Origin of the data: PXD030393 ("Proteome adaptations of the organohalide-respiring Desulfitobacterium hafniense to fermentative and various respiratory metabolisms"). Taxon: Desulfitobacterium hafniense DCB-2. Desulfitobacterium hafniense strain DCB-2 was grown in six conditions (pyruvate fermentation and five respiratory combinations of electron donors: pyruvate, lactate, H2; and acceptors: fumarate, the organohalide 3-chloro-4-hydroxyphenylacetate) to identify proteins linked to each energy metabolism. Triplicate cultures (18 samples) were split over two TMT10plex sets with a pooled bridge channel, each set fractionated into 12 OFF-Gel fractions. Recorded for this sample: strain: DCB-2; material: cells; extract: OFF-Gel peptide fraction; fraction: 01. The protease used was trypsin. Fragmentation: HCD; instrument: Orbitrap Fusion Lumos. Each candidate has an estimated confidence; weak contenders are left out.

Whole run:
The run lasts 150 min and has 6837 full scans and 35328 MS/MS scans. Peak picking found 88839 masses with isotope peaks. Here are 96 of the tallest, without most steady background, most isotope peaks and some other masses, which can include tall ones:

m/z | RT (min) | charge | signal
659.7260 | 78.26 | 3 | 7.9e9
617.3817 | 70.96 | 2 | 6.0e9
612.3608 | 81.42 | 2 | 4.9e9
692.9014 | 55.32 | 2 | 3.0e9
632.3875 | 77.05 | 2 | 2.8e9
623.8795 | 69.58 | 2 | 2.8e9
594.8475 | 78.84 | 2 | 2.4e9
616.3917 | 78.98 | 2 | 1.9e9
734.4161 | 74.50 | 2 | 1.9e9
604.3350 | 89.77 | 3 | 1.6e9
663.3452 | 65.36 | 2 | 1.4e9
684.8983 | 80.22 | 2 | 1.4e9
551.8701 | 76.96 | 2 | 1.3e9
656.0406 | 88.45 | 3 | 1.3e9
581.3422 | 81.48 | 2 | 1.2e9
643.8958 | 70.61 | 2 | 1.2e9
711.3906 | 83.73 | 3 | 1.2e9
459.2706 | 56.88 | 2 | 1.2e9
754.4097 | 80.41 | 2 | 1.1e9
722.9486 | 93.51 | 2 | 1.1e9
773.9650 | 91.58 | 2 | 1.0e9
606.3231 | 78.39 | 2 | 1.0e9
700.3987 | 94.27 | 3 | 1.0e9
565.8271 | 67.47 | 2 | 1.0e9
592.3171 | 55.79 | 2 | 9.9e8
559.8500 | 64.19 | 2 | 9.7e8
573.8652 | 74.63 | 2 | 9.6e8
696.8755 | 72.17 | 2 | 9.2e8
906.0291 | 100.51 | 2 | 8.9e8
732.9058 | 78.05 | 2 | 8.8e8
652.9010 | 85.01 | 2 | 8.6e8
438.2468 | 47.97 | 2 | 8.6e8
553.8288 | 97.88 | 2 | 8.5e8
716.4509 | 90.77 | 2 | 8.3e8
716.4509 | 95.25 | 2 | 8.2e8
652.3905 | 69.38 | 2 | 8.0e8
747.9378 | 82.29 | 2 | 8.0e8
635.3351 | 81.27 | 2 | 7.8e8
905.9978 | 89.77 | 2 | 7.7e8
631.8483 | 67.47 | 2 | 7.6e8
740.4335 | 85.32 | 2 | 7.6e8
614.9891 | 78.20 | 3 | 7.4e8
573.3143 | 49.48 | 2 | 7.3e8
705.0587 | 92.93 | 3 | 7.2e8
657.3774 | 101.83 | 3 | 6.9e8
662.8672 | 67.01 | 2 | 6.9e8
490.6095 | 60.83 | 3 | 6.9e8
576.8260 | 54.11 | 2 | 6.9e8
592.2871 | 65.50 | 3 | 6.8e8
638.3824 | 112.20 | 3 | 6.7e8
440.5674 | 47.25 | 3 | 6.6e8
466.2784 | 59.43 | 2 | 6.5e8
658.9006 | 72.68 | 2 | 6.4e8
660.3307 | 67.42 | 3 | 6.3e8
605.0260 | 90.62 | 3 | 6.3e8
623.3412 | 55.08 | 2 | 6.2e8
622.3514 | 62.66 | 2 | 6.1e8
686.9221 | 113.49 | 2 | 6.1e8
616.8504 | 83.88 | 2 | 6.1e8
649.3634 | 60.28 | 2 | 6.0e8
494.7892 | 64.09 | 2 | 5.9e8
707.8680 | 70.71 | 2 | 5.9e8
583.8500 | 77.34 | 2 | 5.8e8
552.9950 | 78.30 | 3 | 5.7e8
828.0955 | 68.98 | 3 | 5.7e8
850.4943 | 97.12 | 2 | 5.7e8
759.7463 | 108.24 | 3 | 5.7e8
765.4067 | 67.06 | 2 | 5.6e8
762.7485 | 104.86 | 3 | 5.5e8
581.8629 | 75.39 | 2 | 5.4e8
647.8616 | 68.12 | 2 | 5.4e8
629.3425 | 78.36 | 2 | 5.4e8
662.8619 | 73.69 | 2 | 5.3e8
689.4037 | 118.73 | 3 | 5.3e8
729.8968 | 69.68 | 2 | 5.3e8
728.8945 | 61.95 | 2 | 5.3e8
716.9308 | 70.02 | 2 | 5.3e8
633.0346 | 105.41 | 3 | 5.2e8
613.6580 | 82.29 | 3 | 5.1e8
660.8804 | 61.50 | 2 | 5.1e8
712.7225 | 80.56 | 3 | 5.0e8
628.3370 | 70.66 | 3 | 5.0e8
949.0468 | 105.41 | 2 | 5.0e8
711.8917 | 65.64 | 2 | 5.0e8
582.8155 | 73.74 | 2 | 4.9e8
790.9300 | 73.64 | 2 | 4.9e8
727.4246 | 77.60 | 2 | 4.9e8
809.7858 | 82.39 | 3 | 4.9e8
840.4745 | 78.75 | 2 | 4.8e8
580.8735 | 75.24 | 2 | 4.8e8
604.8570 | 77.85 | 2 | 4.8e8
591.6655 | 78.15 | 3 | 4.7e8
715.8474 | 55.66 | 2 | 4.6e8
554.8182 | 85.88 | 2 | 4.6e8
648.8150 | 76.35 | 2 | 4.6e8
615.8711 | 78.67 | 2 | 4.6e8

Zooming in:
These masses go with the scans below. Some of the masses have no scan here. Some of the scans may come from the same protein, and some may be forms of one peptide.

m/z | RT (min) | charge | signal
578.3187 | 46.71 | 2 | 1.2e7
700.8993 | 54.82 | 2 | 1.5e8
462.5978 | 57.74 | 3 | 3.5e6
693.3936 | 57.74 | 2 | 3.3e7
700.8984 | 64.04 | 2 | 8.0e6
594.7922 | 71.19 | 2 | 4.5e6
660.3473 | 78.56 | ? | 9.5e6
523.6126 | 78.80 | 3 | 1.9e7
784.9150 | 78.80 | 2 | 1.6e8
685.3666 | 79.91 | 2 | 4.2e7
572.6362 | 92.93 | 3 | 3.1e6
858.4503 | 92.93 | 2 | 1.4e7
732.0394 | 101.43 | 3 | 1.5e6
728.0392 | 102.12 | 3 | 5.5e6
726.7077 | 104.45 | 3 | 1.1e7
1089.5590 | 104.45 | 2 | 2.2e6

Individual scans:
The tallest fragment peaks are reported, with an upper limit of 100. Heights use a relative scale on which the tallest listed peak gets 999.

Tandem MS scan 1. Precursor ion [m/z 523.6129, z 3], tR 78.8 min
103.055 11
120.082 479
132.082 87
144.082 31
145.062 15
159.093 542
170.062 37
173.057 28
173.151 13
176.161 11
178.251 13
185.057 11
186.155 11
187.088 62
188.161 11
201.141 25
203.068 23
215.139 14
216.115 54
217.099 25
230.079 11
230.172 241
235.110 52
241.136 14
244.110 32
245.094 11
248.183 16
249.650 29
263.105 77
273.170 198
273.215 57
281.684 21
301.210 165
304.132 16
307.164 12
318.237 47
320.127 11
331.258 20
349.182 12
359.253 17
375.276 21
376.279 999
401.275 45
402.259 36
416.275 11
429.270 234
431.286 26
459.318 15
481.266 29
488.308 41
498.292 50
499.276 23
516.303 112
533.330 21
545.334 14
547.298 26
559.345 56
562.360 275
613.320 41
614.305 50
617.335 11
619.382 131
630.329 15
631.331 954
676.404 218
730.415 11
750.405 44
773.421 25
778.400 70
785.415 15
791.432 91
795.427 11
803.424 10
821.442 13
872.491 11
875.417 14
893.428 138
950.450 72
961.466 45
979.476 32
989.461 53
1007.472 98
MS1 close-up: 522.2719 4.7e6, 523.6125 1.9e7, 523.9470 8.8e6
Putative peptide: (+229.16)-AQSDFDGGWK(+229.16) (99%)
Source protein: Major membrane immunogen, membrane-anchored lipoprotein (Dhaf_1503, B8FP30)
What each peak is:
ion	m/z
y1	376.279
y2	562.360
y2++	281.684
y3	619.382
y4	676.404
y5	791.432
b1	301.210
b2	429.270
b3	516.303
b4	631.331
b5	778.400
b6	893.428
b7	950.450
b8	1007.472
y1-NH3	359.253
y2-NH3	545.334
y2-NH3++	273.170
y5-H2O	773.421
b3-H2O	498.292
b3-NH3	499.276
b4-H2O	613.320
b4-NH3	614.305
b6-H2O	875.417
b8-H2O	989.461
a1	273.215
a2	401.275
a3	488.308
a5	750.405
a8	979.476
internal-DG-CO	145.062
internal-DG	173.057
internal-SD-H2O	185.057
internal-SD	203.068
internal-GW-CO	216.115
internal-DGG	230.079
internal-DF-CO	235.110
internal-GW	244.110
internal-DF	263.105
internal-FDG	320.127
Imm-F	120.082
Imm-W	159.093
intact tag	230.172

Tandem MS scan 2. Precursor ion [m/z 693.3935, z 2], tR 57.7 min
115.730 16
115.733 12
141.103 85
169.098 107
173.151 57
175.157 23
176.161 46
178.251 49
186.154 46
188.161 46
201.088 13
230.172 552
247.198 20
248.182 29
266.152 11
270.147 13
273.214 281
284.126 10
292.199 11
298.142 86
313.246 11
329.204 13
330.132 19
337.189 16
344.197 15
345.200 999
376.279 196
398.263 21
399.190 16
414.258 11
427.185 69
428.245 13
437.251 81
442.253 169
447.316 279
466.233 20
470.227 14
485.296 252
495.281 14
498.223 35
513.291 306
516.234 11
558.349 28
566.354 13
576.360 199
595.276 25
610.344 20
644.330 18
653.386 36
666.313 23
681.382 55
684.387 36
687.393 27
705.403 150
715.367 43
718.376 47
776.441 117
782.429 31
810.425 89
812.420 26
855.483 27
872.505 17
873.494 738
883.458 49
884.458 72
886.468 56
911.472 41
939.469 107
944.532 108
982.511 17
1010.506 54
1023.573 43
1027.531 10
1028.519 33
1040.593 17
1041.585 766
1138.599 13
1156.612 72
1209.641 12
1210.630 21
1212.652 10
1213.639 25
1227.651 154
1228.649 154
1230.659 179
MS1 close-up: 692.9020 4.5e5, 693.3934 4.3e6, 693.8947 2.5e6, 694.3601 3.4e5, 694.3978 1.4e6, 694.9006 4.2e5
Putative peptide: (+229.16)-DPAPAQ(+0.98)EAK(+229.16) (99%)
Source protein: Major membrane immunogen, membrane-anchored lipoprotein (Dhaf_1503, B8FP30)
What each peak is:
ion	m/z
y1	376.279
y2	447.316
y3	576.360
y4	705.403
y5	776.441
y6	873.494
y6++	437.251
y7	944.532
y8	1041.585
b1	345.200
b2	442.253
b3	513.291
b4	610.344
b5	681.382
b6	810.425
b7	939.469
b8	1010.506
y3-H2O	558.349
y4-H2O	687.393
y4-H2O++	344.197
y6-H2O	855.483
y6-H2O++	428.245
y8-H2O	1023.573
b3-H2O	495.281
a2	414.258
a3	485.296
a5	653.386
a6	782.429
a7	911.472
a8	982.511
precursor-H2O++	684.387
internal-PA-CO	141.103
internal-PA	169.098
internal-AQ(+0.98)	201.088
internal-PAP	266.152
internal-PAQ(+0.98)	298.142
internal-AQ(+0.98)E	330.132
internal-PAPA	337.189
internal-PAQ(+0.98)E	427.185
internal-PAPAQ(+0.98)	466.233
internal-PAQ(+0.98)EA	498.223
internal-PAPAQ(+0.98)E	595.276
intact tag	230.172

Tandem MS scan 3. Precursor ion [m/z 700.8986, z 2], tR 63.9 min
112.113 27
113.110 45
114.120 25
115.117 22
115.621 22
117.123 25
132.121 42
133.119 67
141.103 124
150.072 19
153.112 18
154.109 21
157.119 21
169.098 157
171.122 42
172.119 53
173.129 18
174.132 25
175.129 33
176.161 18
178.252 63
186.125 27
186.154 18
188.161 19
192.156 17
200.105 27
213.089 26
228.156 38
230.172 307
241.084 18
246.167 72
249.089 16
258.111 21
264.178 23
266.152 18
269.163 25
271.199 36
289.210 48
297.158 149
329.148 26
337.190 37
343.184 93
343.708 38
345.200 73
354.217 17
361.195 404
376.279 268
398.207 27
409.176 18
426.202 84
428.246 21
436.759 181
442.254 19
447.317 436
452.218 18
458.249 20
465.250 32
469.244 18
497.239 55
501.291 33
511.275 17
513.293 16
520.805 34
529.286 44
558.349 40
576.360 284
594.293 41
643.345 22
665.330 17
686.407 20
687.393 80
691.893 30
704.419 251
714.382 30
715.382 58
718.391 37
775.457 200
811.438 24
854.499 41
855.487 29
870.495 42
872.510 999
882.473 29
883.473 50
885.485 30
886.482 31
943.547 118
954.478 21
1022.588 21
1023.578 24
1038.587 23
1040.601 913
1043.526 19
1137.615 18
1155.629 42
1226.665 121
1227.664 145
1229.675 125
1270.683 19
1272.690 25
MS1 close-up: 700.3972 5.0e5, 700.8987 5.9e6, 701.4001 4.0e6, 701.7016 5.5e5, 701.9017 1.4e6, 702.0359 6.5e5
Putative peptide: not identified

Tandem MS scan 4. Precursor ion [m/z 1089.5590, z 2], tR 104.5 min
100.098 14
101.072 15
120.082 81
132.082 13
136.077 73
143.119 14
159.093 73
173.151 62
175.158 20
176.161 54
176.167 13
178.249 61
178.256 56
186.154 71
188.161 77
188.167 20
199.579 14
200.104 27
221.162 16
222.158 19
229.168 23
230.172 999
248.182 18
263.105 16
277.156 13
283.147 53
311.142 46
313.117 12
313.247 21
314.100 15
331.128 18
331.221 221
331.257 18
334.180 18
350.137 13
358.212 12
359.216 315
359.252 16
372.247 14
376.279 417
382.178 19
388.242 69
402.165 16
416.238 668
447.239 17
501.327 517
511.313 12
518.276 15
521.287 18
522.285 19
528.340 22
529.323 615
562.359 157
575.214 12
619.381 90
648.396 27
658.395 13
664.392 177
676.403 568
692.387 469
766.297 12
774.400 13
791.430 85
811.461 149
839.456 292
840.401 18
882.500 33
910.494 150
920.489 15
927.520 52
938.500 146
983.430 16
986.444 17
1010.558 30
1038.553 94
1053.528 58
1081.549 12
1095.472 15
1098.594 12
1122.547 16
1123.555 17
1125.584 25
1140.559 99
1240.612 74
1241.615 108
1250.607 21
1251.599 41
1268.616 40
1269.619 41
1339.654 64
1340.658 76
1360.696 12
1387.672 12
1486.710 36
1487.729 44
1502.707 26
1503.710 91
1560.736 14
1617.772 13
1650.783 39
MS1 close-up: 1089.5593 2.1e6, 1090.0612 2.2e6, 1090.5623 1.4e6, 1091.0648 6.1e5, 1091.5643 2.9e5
Relative to scan 1, the neutral mass is about 609.29 Da heavier. Recurring here: that scan's y1, y2, y3, y4 and y5. Moved by the same mass: that scan's b1 to 910.494 (b6 here), b2 to 1038.553 (b7 here), b3 to 1125.584 (b8 here), b4 to 1240.612 (b9 here), b5 to 1387.672 (b10 here).
Putative peptide: (+229.16)-EGIYFAQSDFDGGWK(+229.16) (99%)
Source protein: Major membrane immunogen, membrane-anchored lipoprotein (Dhaf_1503, B8FP30)
What each peak is:
ion	m/z
y1	376.279
y2	562.359
y3	619.381
y4	676.403
y5	791.430
y6	938.500
y7	1053.528
y8	1140.559
y9	1268.616
y10	1339.654
b1	359.216
b2	416.238
b3	529.323
b4	692.387
b5	839.456
b6	910.494
b7	1038.553
b8	1125.584
b9	1240.612
b10	1387.672
b11	1502.707
y1-NH3	359.252
y4-H2O	658.395
y5-NH3	774.400
y6-H2O	920.489
y8-H2O	1122.547
y9-H2O	1250.607
y9-NH3	1251.599
b3-H2O	511.313
a1	331.221
a2	388.242
a3	501.327
a4	664.392
a5	811.461
a6	882.500
a7	1010.558
internal-AQ	200.104
internal-DF	263.105
internal-IY	277.156
internal-YF-CO	283.147
internal-YF	311.142
internal-QSD-H2O	313.117
internal-QSD	331.128
internal-GIY	334.180
internal-SDF	350.137
internal-YFA	382.178
internal-AQSD	402.165
Imm-Q	101.072
Imm-F	120.082
Imm-Y	136.077
Imm-W	159.093
intact tag	230.172
y8-H2O isotope	1123.555
b9 isotope	1241.615
y9 isotope	1269.619
y10 isotope	1340.658

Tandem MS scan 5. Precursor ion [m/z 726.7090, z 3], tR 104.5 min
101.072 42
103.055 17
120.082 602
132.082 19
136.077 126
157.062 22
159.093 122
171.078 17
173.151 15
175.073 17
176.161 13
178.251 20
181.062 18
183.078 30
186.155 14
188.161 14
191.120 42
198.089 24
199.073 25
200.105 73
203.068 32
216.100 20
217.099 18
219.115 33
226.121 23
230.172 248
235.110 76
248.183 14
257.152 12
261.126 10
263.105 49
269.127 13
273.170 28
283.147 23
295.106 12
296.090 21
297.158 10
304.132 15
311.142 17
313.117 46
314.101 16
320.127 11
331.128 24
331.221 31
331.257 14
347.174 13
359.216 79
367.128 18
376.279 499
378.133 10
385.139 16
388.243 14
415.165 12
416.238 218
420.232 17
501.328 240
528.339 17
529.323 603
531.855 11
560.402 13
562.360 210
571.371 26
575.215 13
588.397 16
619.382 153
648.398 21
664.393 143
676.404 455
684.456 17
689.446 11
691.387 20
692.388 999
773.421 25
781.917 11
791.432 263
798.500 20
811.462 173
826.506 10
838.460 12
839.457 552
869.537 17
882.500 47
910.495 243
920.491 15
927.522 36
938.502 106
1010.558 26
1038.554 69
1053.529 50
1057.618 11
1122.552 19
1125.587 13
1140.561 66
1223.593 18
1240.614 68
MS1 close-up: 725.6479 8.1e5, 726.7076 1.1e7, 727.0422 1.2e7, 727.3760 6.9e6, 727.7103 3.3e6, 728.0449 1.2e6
Same neutral mass as scan 4, in a different charge state and at about the same time. Shared peaks include that scan's y1, y2, y3, y4, y5, y6, y7 and y8.
Putative peptide: (+229.16)-EGIYFAQSDFDGGWK(+229.16) (99%)
Source protein: Major membrane immunogen, membrane-anchored lipoprotein (Dhaf_1503, B8FP30)
What each peak is:
ion	m/z
y1	376.279
y2	562.360
y3	619.382
y4	676.404
y5	791.432
y6	938.502
y7	1053.529
y8	1140.561
b1	359.216
b2	416.238
b3	529.323
b4	692.388
b5	839.457
b6	910.495
b7	1038.554
b8	1125.587
b9	1240.614
y2-NH3++	273.170
y5-H2O	773.421
y6-H2O	920.491
y8-H2O	1122.552
b9-NH3	1223.593
a1	331.221
a2	388.243
a3	501.328
a4	664.393
a5	811.462
a6	882.500
a7	1010.558
internal-SD-CO	175.073
internal-FA-CO	191.120
internal-QS-H2O	198.089
internal-AQ	200.105
internal-SD	203.068
internal-QS	216.100
internal-FA	219.115
internal-DF-CO	235.110
internal-DF	263.105
internal-YF-CO	283.147
internal-YF	311.142
internal-QSD-H2O	313.117
internal-FDG	320.127
internal-QSD	331.128
internal-FAQ	347.174
internal-DFD	378.133
Imm-Q	101.072
Imm-F	120.082
Imm-Y	136.077
Imm-W	159.093
intact tag	230.172

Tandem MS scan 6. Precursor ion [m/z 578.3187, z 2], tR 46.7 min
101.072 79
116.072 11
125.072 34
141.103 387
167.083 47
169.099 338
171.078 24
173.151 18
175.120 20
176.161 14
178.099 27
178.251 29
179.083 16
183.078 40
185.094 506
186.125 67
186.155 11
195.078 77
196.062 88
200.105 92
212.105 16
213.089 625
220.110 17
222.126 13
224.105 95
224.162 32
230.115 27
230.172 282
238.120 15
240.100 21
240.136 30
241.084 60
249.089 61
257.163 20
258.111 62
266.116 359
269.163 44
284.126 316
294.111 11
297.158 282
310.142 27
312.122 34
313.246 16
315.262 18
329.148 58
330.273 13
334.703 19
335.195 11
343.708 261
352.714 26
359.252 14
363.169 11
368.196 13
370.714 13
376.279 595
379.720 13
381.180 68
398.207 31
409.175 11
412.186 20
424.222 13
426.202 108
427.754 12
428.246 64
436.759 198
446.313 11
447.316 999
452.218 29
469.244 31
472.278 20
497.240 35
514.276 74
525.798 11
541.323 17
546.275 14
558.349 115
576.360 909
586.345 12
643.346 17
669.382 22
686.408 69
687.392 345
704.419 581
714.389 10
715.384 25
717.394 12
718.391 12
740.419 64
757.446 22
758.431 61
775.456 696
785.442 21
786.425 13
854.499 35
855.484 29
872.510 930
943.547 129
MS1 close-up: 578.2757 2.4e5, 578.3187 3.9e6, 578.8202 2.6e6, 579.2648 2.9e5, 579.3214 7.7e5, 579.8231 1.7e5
Relative to scan 2, this peptide measures about 230.15 Da lighter. Recurring here: scan 2's y1, y2 and y3.
Putative peptide: DPAPAQEAK(+229.16) (99%)
Source protein: Major membrane immunogen, membrane-anchored lipoprotein (Dhaf_1503, B8FP30)
What each peak is:
ion	m/z
y1	376.279
y2	447.316
y3	576.360
y4	704.419
y4++	352.714
y5	775.456
y6	872.510
y6++	436.759
y7	943.547
y7++	472.278
b2	213.089
b3	284.126
b4	381.180
b5	452.218
y1-NH3	359.252
y3-H2O	558.349
y4-H2O	686.408
y4-NH3	687.392
y4-H2O++	343.708
y5-H2O	757.446
y5-NH3	758.431
y5-NH3++	379.720
y6-H2O	854.499
y6-NH3	855.484
y6-H2O++	427.754
y6-NH3++	428.246
b2-H2O	195.078
b3-H2O	266.116
b4-H2O	363.169
a2	185.094
a5	424.222
internal-PA-CO	141.103
internal-PA	169.099
internal-AQ	200.105
internal-QE-CO	230.115
internal-QE-H2O	240.100
internal-APA	240.136
internal-QE	258.111
internal-PAQ	297.158
internal-AQE	329.148
internal-APAQ	368.196
internal-PAQE	426.202
internal-PAQEA	497.240
Imm-Q	101.072
intact tag	230.172

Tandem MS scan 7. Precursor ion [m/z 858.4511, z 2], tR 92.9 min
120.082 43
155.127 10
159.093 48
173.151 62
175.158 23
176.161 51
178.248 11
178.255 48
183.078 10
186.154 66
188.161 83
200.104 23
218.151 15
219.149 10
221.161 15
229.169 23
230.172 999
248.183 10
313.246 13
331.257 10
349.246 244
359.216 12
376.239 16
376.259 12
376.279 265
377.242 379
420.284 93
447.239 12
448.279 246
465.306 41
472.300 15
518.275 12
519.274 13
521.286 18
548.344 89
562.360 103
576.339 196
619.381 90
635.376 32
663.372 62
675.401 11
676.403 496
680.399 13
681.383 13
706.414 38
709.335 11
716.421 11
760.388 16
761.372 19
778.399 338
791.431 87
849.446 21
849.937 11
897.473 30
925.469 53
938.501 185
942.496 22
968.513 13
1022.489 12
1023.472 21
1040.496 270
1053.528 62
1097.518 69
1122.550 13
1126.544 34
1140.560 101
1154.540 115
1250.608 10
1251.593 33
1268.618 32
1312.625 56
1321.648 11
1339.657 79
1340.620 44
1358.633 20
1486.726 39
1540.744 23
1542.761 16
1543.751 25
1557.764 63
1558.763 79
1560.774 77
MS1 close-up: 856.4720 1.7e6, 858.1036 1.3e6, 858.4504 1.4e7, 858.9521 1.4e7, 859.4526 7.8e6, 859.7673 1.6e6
Compared with scan 1, the neutral mass is about 147.07 Da heavier. Shared peaks include that scan's y1, y2, y3, y4 and y5. Shifted by that mass: that scan's b1 to 448.279 (b2 here), b2 to 576.339 (b3 here), b3 to 663.372 (b4 here), b4 to 778.399 (b5 here), b5 to 925.469 (b6 here).
Putative peptide: (+229.16)-FAQSDFDGGWK(+229.16) (99%)
Source protein: Major membrane immunogen, membrane-anchored lipoprotein (Dhaf_1503, B8FP30)
What each peak is:
ion	m/z
y1	376.279
y2	562.360
y3	619.381
y4	676.403
y5	791.431
y6	938.501
y7	1053.528
y8	1140.560
y9	1268.618
y10	1339.657
b1	377.242
b2	448.279
b3	576.339
b4	663.372
b5	778.399
b6	925.469
b7	1040.496
b8	1097.518
b9	1154.540
b10	1340.620
y8-H2O	1122.550
y9-H2O	1250.608
y9-NH3	1251.593
y10-H2O	1321.648
b5-H2O	760.388
b5-NH3	761.372
b7-H2O	1022.489
b7-NH3	1023.472
a1	349.246
a2	420.284
a3	548.344
a4	635.376
a6	897.473
a9	1126.544
a10	1312.625
precursor-H2O++	849.446
precursor-NH3++	849.937
internal-AQ	200.104
Imm-F	120.082
Imm-W	159.093
intact tag	230.172

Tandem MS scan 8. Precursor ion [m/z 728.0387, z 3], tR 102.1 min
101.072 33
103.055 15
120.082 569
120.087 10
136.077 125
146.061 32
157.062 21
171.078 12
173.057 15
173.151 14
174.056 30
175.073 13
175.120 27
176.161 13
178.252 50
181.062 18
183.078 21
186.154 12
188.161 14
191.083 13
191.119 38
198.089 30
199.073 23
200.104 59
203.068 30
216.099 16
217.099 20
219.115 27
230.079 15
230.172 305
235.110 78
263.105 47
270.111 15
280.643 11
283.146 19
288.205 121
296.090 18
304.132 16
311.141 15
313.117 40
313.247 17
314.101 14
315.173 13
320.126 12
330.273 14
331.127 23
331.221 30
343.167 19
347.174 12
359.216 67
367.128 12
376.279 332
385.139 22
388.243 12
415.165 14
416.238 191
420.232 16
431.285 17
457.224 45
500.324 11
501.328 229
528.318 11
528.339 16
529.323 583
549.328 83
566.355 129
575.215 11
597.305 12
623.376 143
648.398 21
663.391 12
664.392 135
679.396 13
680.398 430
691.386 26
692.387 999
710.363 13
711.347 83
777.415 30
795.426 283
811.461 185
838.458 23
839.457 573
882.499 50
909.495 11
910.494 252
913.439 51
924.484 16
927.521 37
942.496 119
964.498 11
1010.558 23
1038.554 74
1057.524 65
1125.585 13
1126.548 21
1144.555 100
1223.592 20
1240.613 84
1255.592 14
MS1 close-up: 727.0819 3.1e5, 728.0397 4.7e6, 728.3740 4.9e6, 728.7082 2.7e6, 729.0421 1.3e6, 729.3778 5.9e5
Against scan 5, the neutral mass is about 3.99 Da heavier. Shared peaks include scan 5's b3, b4, b5, b6, b7, b8, b9 and y1. Shifted by that mass: scan 5's y2 to 566.355, y3 to 623.376, y4 to 680.398, y5 to 795.426, y6 to 942.496.
Putative peptide: (+229.16)-EGIYFAQSDFDGGW(+3.99)K(+229.16) (90%)
Source protein: Major membrane immunogen, membrane-anchored lipoprotein (Dhaf_1503, B8FP30)
What each peak is:
ion	m/z
y1	376.279
y2	566.355
y3	623.376
y4	680.398
y5	795.426
y6	942.496
y7	1057.524
y8	1144.555
b1	359.216
b2	416.238
b3	529.323
b4	692.387
b5	839.457
b6	910.494
b7	1038.554
b8	1125.585
b9	1240.613
y2-NH3	549.328
y5-H2O	777.415
y6-H2O	924.484
y8-H2O	1126.548
y9-NH3	1255.592
b9-NH3	1223.592
a1	331.221
a2	388.243
a3	501.328
a4	664.392
a5	811.461
a6	882.499
a7	1010.558
internal-DG	173.057
internal-SD-CO	175.073
internal-FA-CO	191.119
internal-QS-H2O	198.089
internal-AQ	200.104
internal-SD	203.068
internal-QS	216.099
internal-FA	219.115
internal-DGG	230.079
internal-DF-CO	235.110
internal-DF	263.105
internal-YF-CO	283.146
internal-YF	311.141
internal-QSD-H2O	313.117
internal-FDG	320.126
internal-QSD	331.127
internal-FAQ	347.174
Imm-Q	101.072
Imm-F	120.082
Imm-Y	136.077
intact tag	230.172

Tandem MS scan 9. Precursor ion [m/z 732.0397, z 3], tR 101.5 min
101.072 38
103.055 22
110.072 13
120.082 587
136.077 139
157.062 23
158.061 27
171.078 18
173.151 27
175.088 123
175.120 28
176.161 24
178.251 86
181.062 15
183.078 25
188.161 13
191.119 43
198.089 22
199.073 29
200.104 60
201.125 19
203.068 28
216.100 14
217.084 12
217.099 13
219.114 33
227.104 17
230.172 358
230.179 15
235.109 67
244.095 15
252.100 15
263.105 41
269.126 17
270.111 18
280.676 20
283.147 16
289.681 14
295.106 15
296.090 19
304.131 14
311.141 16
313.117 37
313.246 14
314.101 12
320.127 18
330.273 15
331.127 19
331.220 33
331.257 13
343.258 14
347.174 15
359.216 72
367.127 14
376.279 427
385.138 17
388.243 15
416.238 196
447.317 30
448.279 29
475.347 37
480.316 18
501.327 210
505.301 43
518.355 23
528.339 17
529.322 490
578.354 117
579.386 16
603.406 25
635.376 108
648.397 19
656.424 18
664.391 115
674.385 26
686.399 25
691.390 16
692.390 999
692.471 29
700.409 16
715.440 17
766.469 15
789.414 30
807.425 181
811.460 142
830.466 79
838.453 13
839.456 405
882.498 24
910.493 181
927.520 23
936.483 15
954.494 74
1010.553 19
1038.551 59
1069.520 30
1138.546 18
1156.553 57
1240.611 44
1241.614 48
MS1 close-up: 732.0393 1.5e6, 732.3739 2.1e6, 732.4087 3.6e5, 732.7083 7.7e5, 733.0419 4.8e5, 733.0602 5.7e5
Relative to scan 5, this peptide measures about 15.99 Da heavier. The peaks in common include scan 5's b2, b3, b4, b5, b6, b7, b9 and y1. Moved by the same mass: scan 5's y2 to 578.354, y3 to 635.376, y5 to 807.425, y6 to 954.494, y7 to 1069.520.
Putative peptide: (+229.16)-EGIYFAQSDFDGGW(+15.99)K(+229.16) (90%)
Source protein: Major membrane immunogen, membrane-anchored lipoprotein (Dhaf_1503, B8FP30)
What each peak is:
ion	m/z
y1	376.279
y2	578.354
y2++	289.681
y3	635.376
y5	807.425
y6	954.494
y7	1069.520
y8	1156.553
b1	359.216
b2	416.238
b3	529.322
b4	692.390
b5	839.456
b6	910.493
b7	1038.551
b9	1240.611
y4-H2O	674.385
y5-H2O	789.414
y6-H2O	936.483
y8-H2O	1138.546
a1	331.220
a2	388.243
a3	501.327
a4	664.391
a5	811.460
a6	882.498
a7	1010.553
internal-FA-CO	191.119
internal-QS-H2O	198.089
internal-AQ	200.104
internal-SD	203.068
internal-QS	216.100
internal-FA	219.114
internal-DF-CO	235.109
internal-DF	263.105
internal-YF-CO	283.147
internal-YF	311.141
internal-QSD-H2O	313.117
internal-FDG	320.127
internal-QSD	331.127
internal-FAQ	347.174
Imm-Q	101.072
Imm-F	120.082
Imm-Y	136.077
intact tag	230.172
b9 isotope	1241.614

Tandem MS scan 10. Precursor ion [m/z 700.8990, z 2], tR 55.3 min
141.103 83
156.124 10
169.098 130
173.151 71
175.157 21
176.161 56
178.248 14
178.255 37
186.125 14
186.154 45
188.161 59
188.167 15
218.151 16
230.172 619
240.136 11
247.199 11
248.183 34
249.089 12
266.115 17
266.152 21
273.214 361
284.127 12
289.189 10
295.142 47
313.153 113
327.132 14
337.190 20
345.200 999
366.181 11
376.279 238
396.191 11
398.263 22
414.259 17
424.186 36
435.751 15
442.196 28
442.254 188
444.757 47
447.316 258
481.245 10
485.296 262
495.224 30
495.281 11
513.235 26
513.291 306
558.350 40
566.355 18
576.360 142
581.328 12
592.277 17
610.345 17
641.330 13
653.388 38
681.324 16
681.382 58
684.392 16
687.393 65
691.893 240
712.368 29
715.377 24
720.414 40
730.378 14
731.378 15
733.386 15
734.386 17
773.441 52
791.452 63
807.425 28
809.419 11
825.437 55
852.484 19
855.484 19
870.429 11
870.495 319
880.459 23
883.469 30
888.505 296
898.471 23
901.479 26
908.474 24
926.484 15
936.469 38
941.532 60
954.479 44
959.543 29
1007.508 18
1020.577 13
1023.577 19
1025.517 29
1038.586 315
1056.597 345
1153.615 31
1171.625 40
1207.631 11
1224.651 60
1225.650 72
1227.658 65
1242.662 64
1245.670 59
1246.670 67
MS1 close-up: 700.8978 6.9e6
Putative peptide: no peptide assigned

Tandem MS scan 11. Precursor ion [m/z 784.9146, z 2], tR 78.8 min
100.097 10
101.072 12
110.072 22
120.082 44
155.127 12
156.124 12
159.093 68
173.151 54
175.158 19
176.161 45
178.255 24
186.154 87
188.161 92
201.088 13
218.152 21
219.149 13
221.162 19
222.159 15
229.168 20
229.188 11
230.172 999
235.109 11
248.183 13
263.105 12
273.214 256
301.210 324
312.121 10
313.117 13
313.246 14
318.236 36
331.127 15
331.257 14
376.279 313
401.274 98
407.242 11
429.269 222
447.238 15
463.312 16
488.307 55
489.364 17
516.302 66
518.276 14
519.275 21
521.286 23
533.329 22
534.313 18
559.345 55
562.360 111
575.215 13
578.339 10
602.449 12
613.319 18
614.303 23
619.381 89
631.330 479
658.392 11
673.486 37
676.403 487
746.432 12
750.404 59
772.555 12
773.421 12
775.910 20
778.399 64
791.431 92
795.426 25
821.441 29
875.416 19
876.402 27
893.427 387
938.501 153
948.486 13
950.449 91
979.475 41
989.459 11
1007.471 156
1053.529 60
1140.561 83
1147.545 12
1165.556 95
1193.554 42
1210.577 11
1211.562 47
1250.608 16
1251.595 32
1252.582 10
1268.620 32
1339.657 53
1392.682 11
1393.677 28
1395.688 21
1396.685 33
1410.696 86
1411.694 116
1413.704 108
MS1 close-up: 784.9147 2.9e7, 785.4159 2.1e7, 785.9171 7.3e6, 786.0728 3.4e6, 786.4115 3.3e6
The same neutral mass as scan 1, at another charge and at about the same time. The peaks in common include scan 1's b6, b7, b8, y1, y2, y3, y4 and y5.
Putative peptide: (+229.16)-AQSDFDGGWK(+229.16) (99%)
Source protein: Major membrane immunogen, membrane-anchored lipoprotein (Dhaf_1503, B8FP30)
What each peak is:
ion	m/z
y1	376.279
y2	562.360
y3	619.381
y4	676.403
y5	791.431
y6	938.501
y7	1053.529
y8	1140.561
y9	1268.620
b1	301.210
b2	429.269
b3	516.302
b4	631.330
b5	778.399
b6	893.427
b7	950.449
b8	1007.471
b9	1193.554
y4-H2O	658.392
y5-H2O	773.421
y9-H2O	1250.608
y9-NH3	1251.595
b4-H2O	613.319
b4-NH3	614.303
b6-H2O	875.416
b6-NH3	876.402
b8-H2O	989.459
a1	273.214
a2	401.274
a3	488.307
a5	750.404
a8	979.475
a9	1165.556
precursor-H2O++	775.910
internal-DF-CO	235.109
internal-DF	263.105
internal-QSD-H2O	313.117
internal-QSD	331.127
Imm-Q	101.072
Imm-F	120.082
Imm-W	159.093
intact tag	230.172

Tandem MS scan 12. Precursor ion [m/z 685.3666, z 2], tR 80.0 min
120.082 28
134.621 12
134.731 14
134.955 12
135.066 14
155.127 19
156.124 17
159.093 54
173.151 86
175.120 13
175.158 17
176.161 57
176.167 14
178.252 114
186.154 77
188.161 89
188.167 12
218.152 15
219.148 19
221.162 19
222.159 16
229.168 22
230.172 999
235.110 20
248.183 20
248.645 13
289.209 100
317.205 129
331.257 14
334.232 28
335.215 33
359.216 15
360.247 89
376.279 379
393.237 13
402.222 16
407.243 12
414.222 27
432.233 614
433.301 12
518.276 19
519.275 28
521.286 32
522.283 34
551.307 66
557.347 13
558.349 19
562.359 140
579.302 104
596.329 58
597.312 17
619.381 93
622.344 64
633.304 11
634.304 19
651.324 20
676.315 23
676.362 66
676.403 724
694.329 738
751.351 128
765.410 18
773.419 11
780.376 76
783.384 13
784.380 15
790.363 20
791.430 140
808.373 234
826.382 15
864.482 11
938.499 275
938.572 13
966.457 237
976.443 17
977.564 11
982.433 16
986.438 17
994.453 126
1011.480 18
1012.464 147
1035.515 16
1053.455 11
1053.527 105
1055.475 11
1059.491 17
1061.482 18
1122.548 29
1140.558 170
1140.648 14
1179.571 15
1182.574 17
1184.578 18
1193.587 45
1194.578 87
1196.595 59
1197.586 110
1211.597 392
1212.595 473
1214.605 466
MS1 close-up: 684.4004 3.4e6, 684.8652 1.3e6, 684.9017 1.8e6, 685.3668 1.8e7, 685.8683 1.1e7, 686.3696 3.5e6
Relative to scan 11, the neutral mass is about 199.10 Da lighter. Recurring here: scan 11's y1, y2, y3, y4, y5, y6 and y7. Shifted by that mass: scan 11's b3 to 317.205 (b1 here), b4 to 432.233 (b2 here), b5 to 579.302 (b3 here), b6 to 694.329 (b4 here), b7 to 751.351 (b5 here).
Putative peptide: (+229.16)-SDFDGGWK(+229.16) (99%)
Source protein: Major membrane immunogen, membrane-anchored lipoprotein (Dhaf_1503, B8FP30)
What each peak is:
ion	m/z
y1	376.279
y2	562.359
y3	619.381
y4	676.403
y5	791.430
y6	938.499
y7	1053.527
b1	317.205
b2	432.233
b3	579.302
b4	694.329
b5	751.351
b6	808.373
b7	994.453
y5-H2O	773.419
y7-H2O	1035.515
b2-H2O	414.222
b4-H2O	676.315
b6-H2O	790.363
b7-H2O	976.443
a1	289.209
a3	551.307
a6	780.376
a7	966.457
precursor-H2O++	676.362
Imm-F	120.082
Imm-W	159.093
intact tag	230.172

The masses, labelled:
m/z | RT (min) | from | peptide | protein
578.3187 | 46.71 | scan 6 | DPAPAQEAK(+229.16) | Major membrane immunogen, membrane-anchored lipoprotein (B8FP30)
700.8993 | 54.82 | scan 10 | not assigned | -
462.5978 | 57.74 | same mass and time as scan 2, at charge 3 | (+229.16)-DPAPAQ(+0.98)EAK(+229.16) | Major membrane immunogen, membrane-anchored lipoprotein (B8FP30)
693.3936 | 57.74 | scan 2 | (+229.16)-DPAPAQ(+0.98)EAK(+229.16) | Major membrane immunogen, membrane-anchored lipoprotein (B8FP30)
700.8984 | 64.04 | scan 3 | not assigned | -
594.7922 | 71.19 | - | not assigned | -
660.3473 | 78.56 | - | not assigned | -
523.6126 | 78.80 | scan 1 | (+229.16)-AQSDFDGGWK(+229.16) | Major membrane immunogen, membrane-anchored lipoprotein (B8FP30)
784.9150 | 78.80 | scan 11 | (+229.16)-AQSDFDGGWK(+229.16) | Major membrane immunogen, membrane-anchored lipoprotein (B8FP30)
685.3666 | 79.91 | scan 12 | (+229.16)-SDFDGGWK(+229.16) | Major membrane immunogen, membrane-anchored lipoprotein (B8FP30)
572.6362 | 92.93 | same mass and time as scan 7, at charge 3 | (+229.16)-FAQSDFDGGWK(+229.16) | Major membrane immunogen, membrane-anchored lipoprotein (B8FP30)
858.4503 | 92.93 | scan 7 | (+229.16)-FAQSDFDGGWK(+229.16) | Major membrane immunogen, membrane-anchored lipoprotein (B8FP30)
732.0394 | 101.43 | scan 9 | (+229.16)-EGIYFAQSDFDGGW(+15.99)K(+229.16) | Major membrane immunogen, membrane-anchored lipoprotein (B8FP30)
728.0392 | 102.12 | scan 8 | (+229.16)-EGIYFAQSDFDGGW(+3.99)K(+229.16) | Major membrane immunogen, membrane-anchored lipoprotein (B8FP30)
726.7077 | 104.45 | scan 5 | (+229.16)-EGIYFAQSDFDGGWK(+229.16) | Major membrane immunogen, membrane-anchored lipoprotein (B8FP30)
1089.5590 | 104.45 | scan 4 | (+229.16)-EGIYFAQSDFDGGWK(+229.16) | Major membrane immunogen, membrane-anchored lipoprotein (B8FP30)

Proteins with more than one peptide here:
- Scans 1, 2, 4, 5, 6, 7, 8, 9, 11 and 12: 5 peptides of Major membrane immunogen, membrane-anchored lipoprotein (Dhaf_1503, B8FP30). These scans cover residues 35-43 and 46-60 of its 415 residues.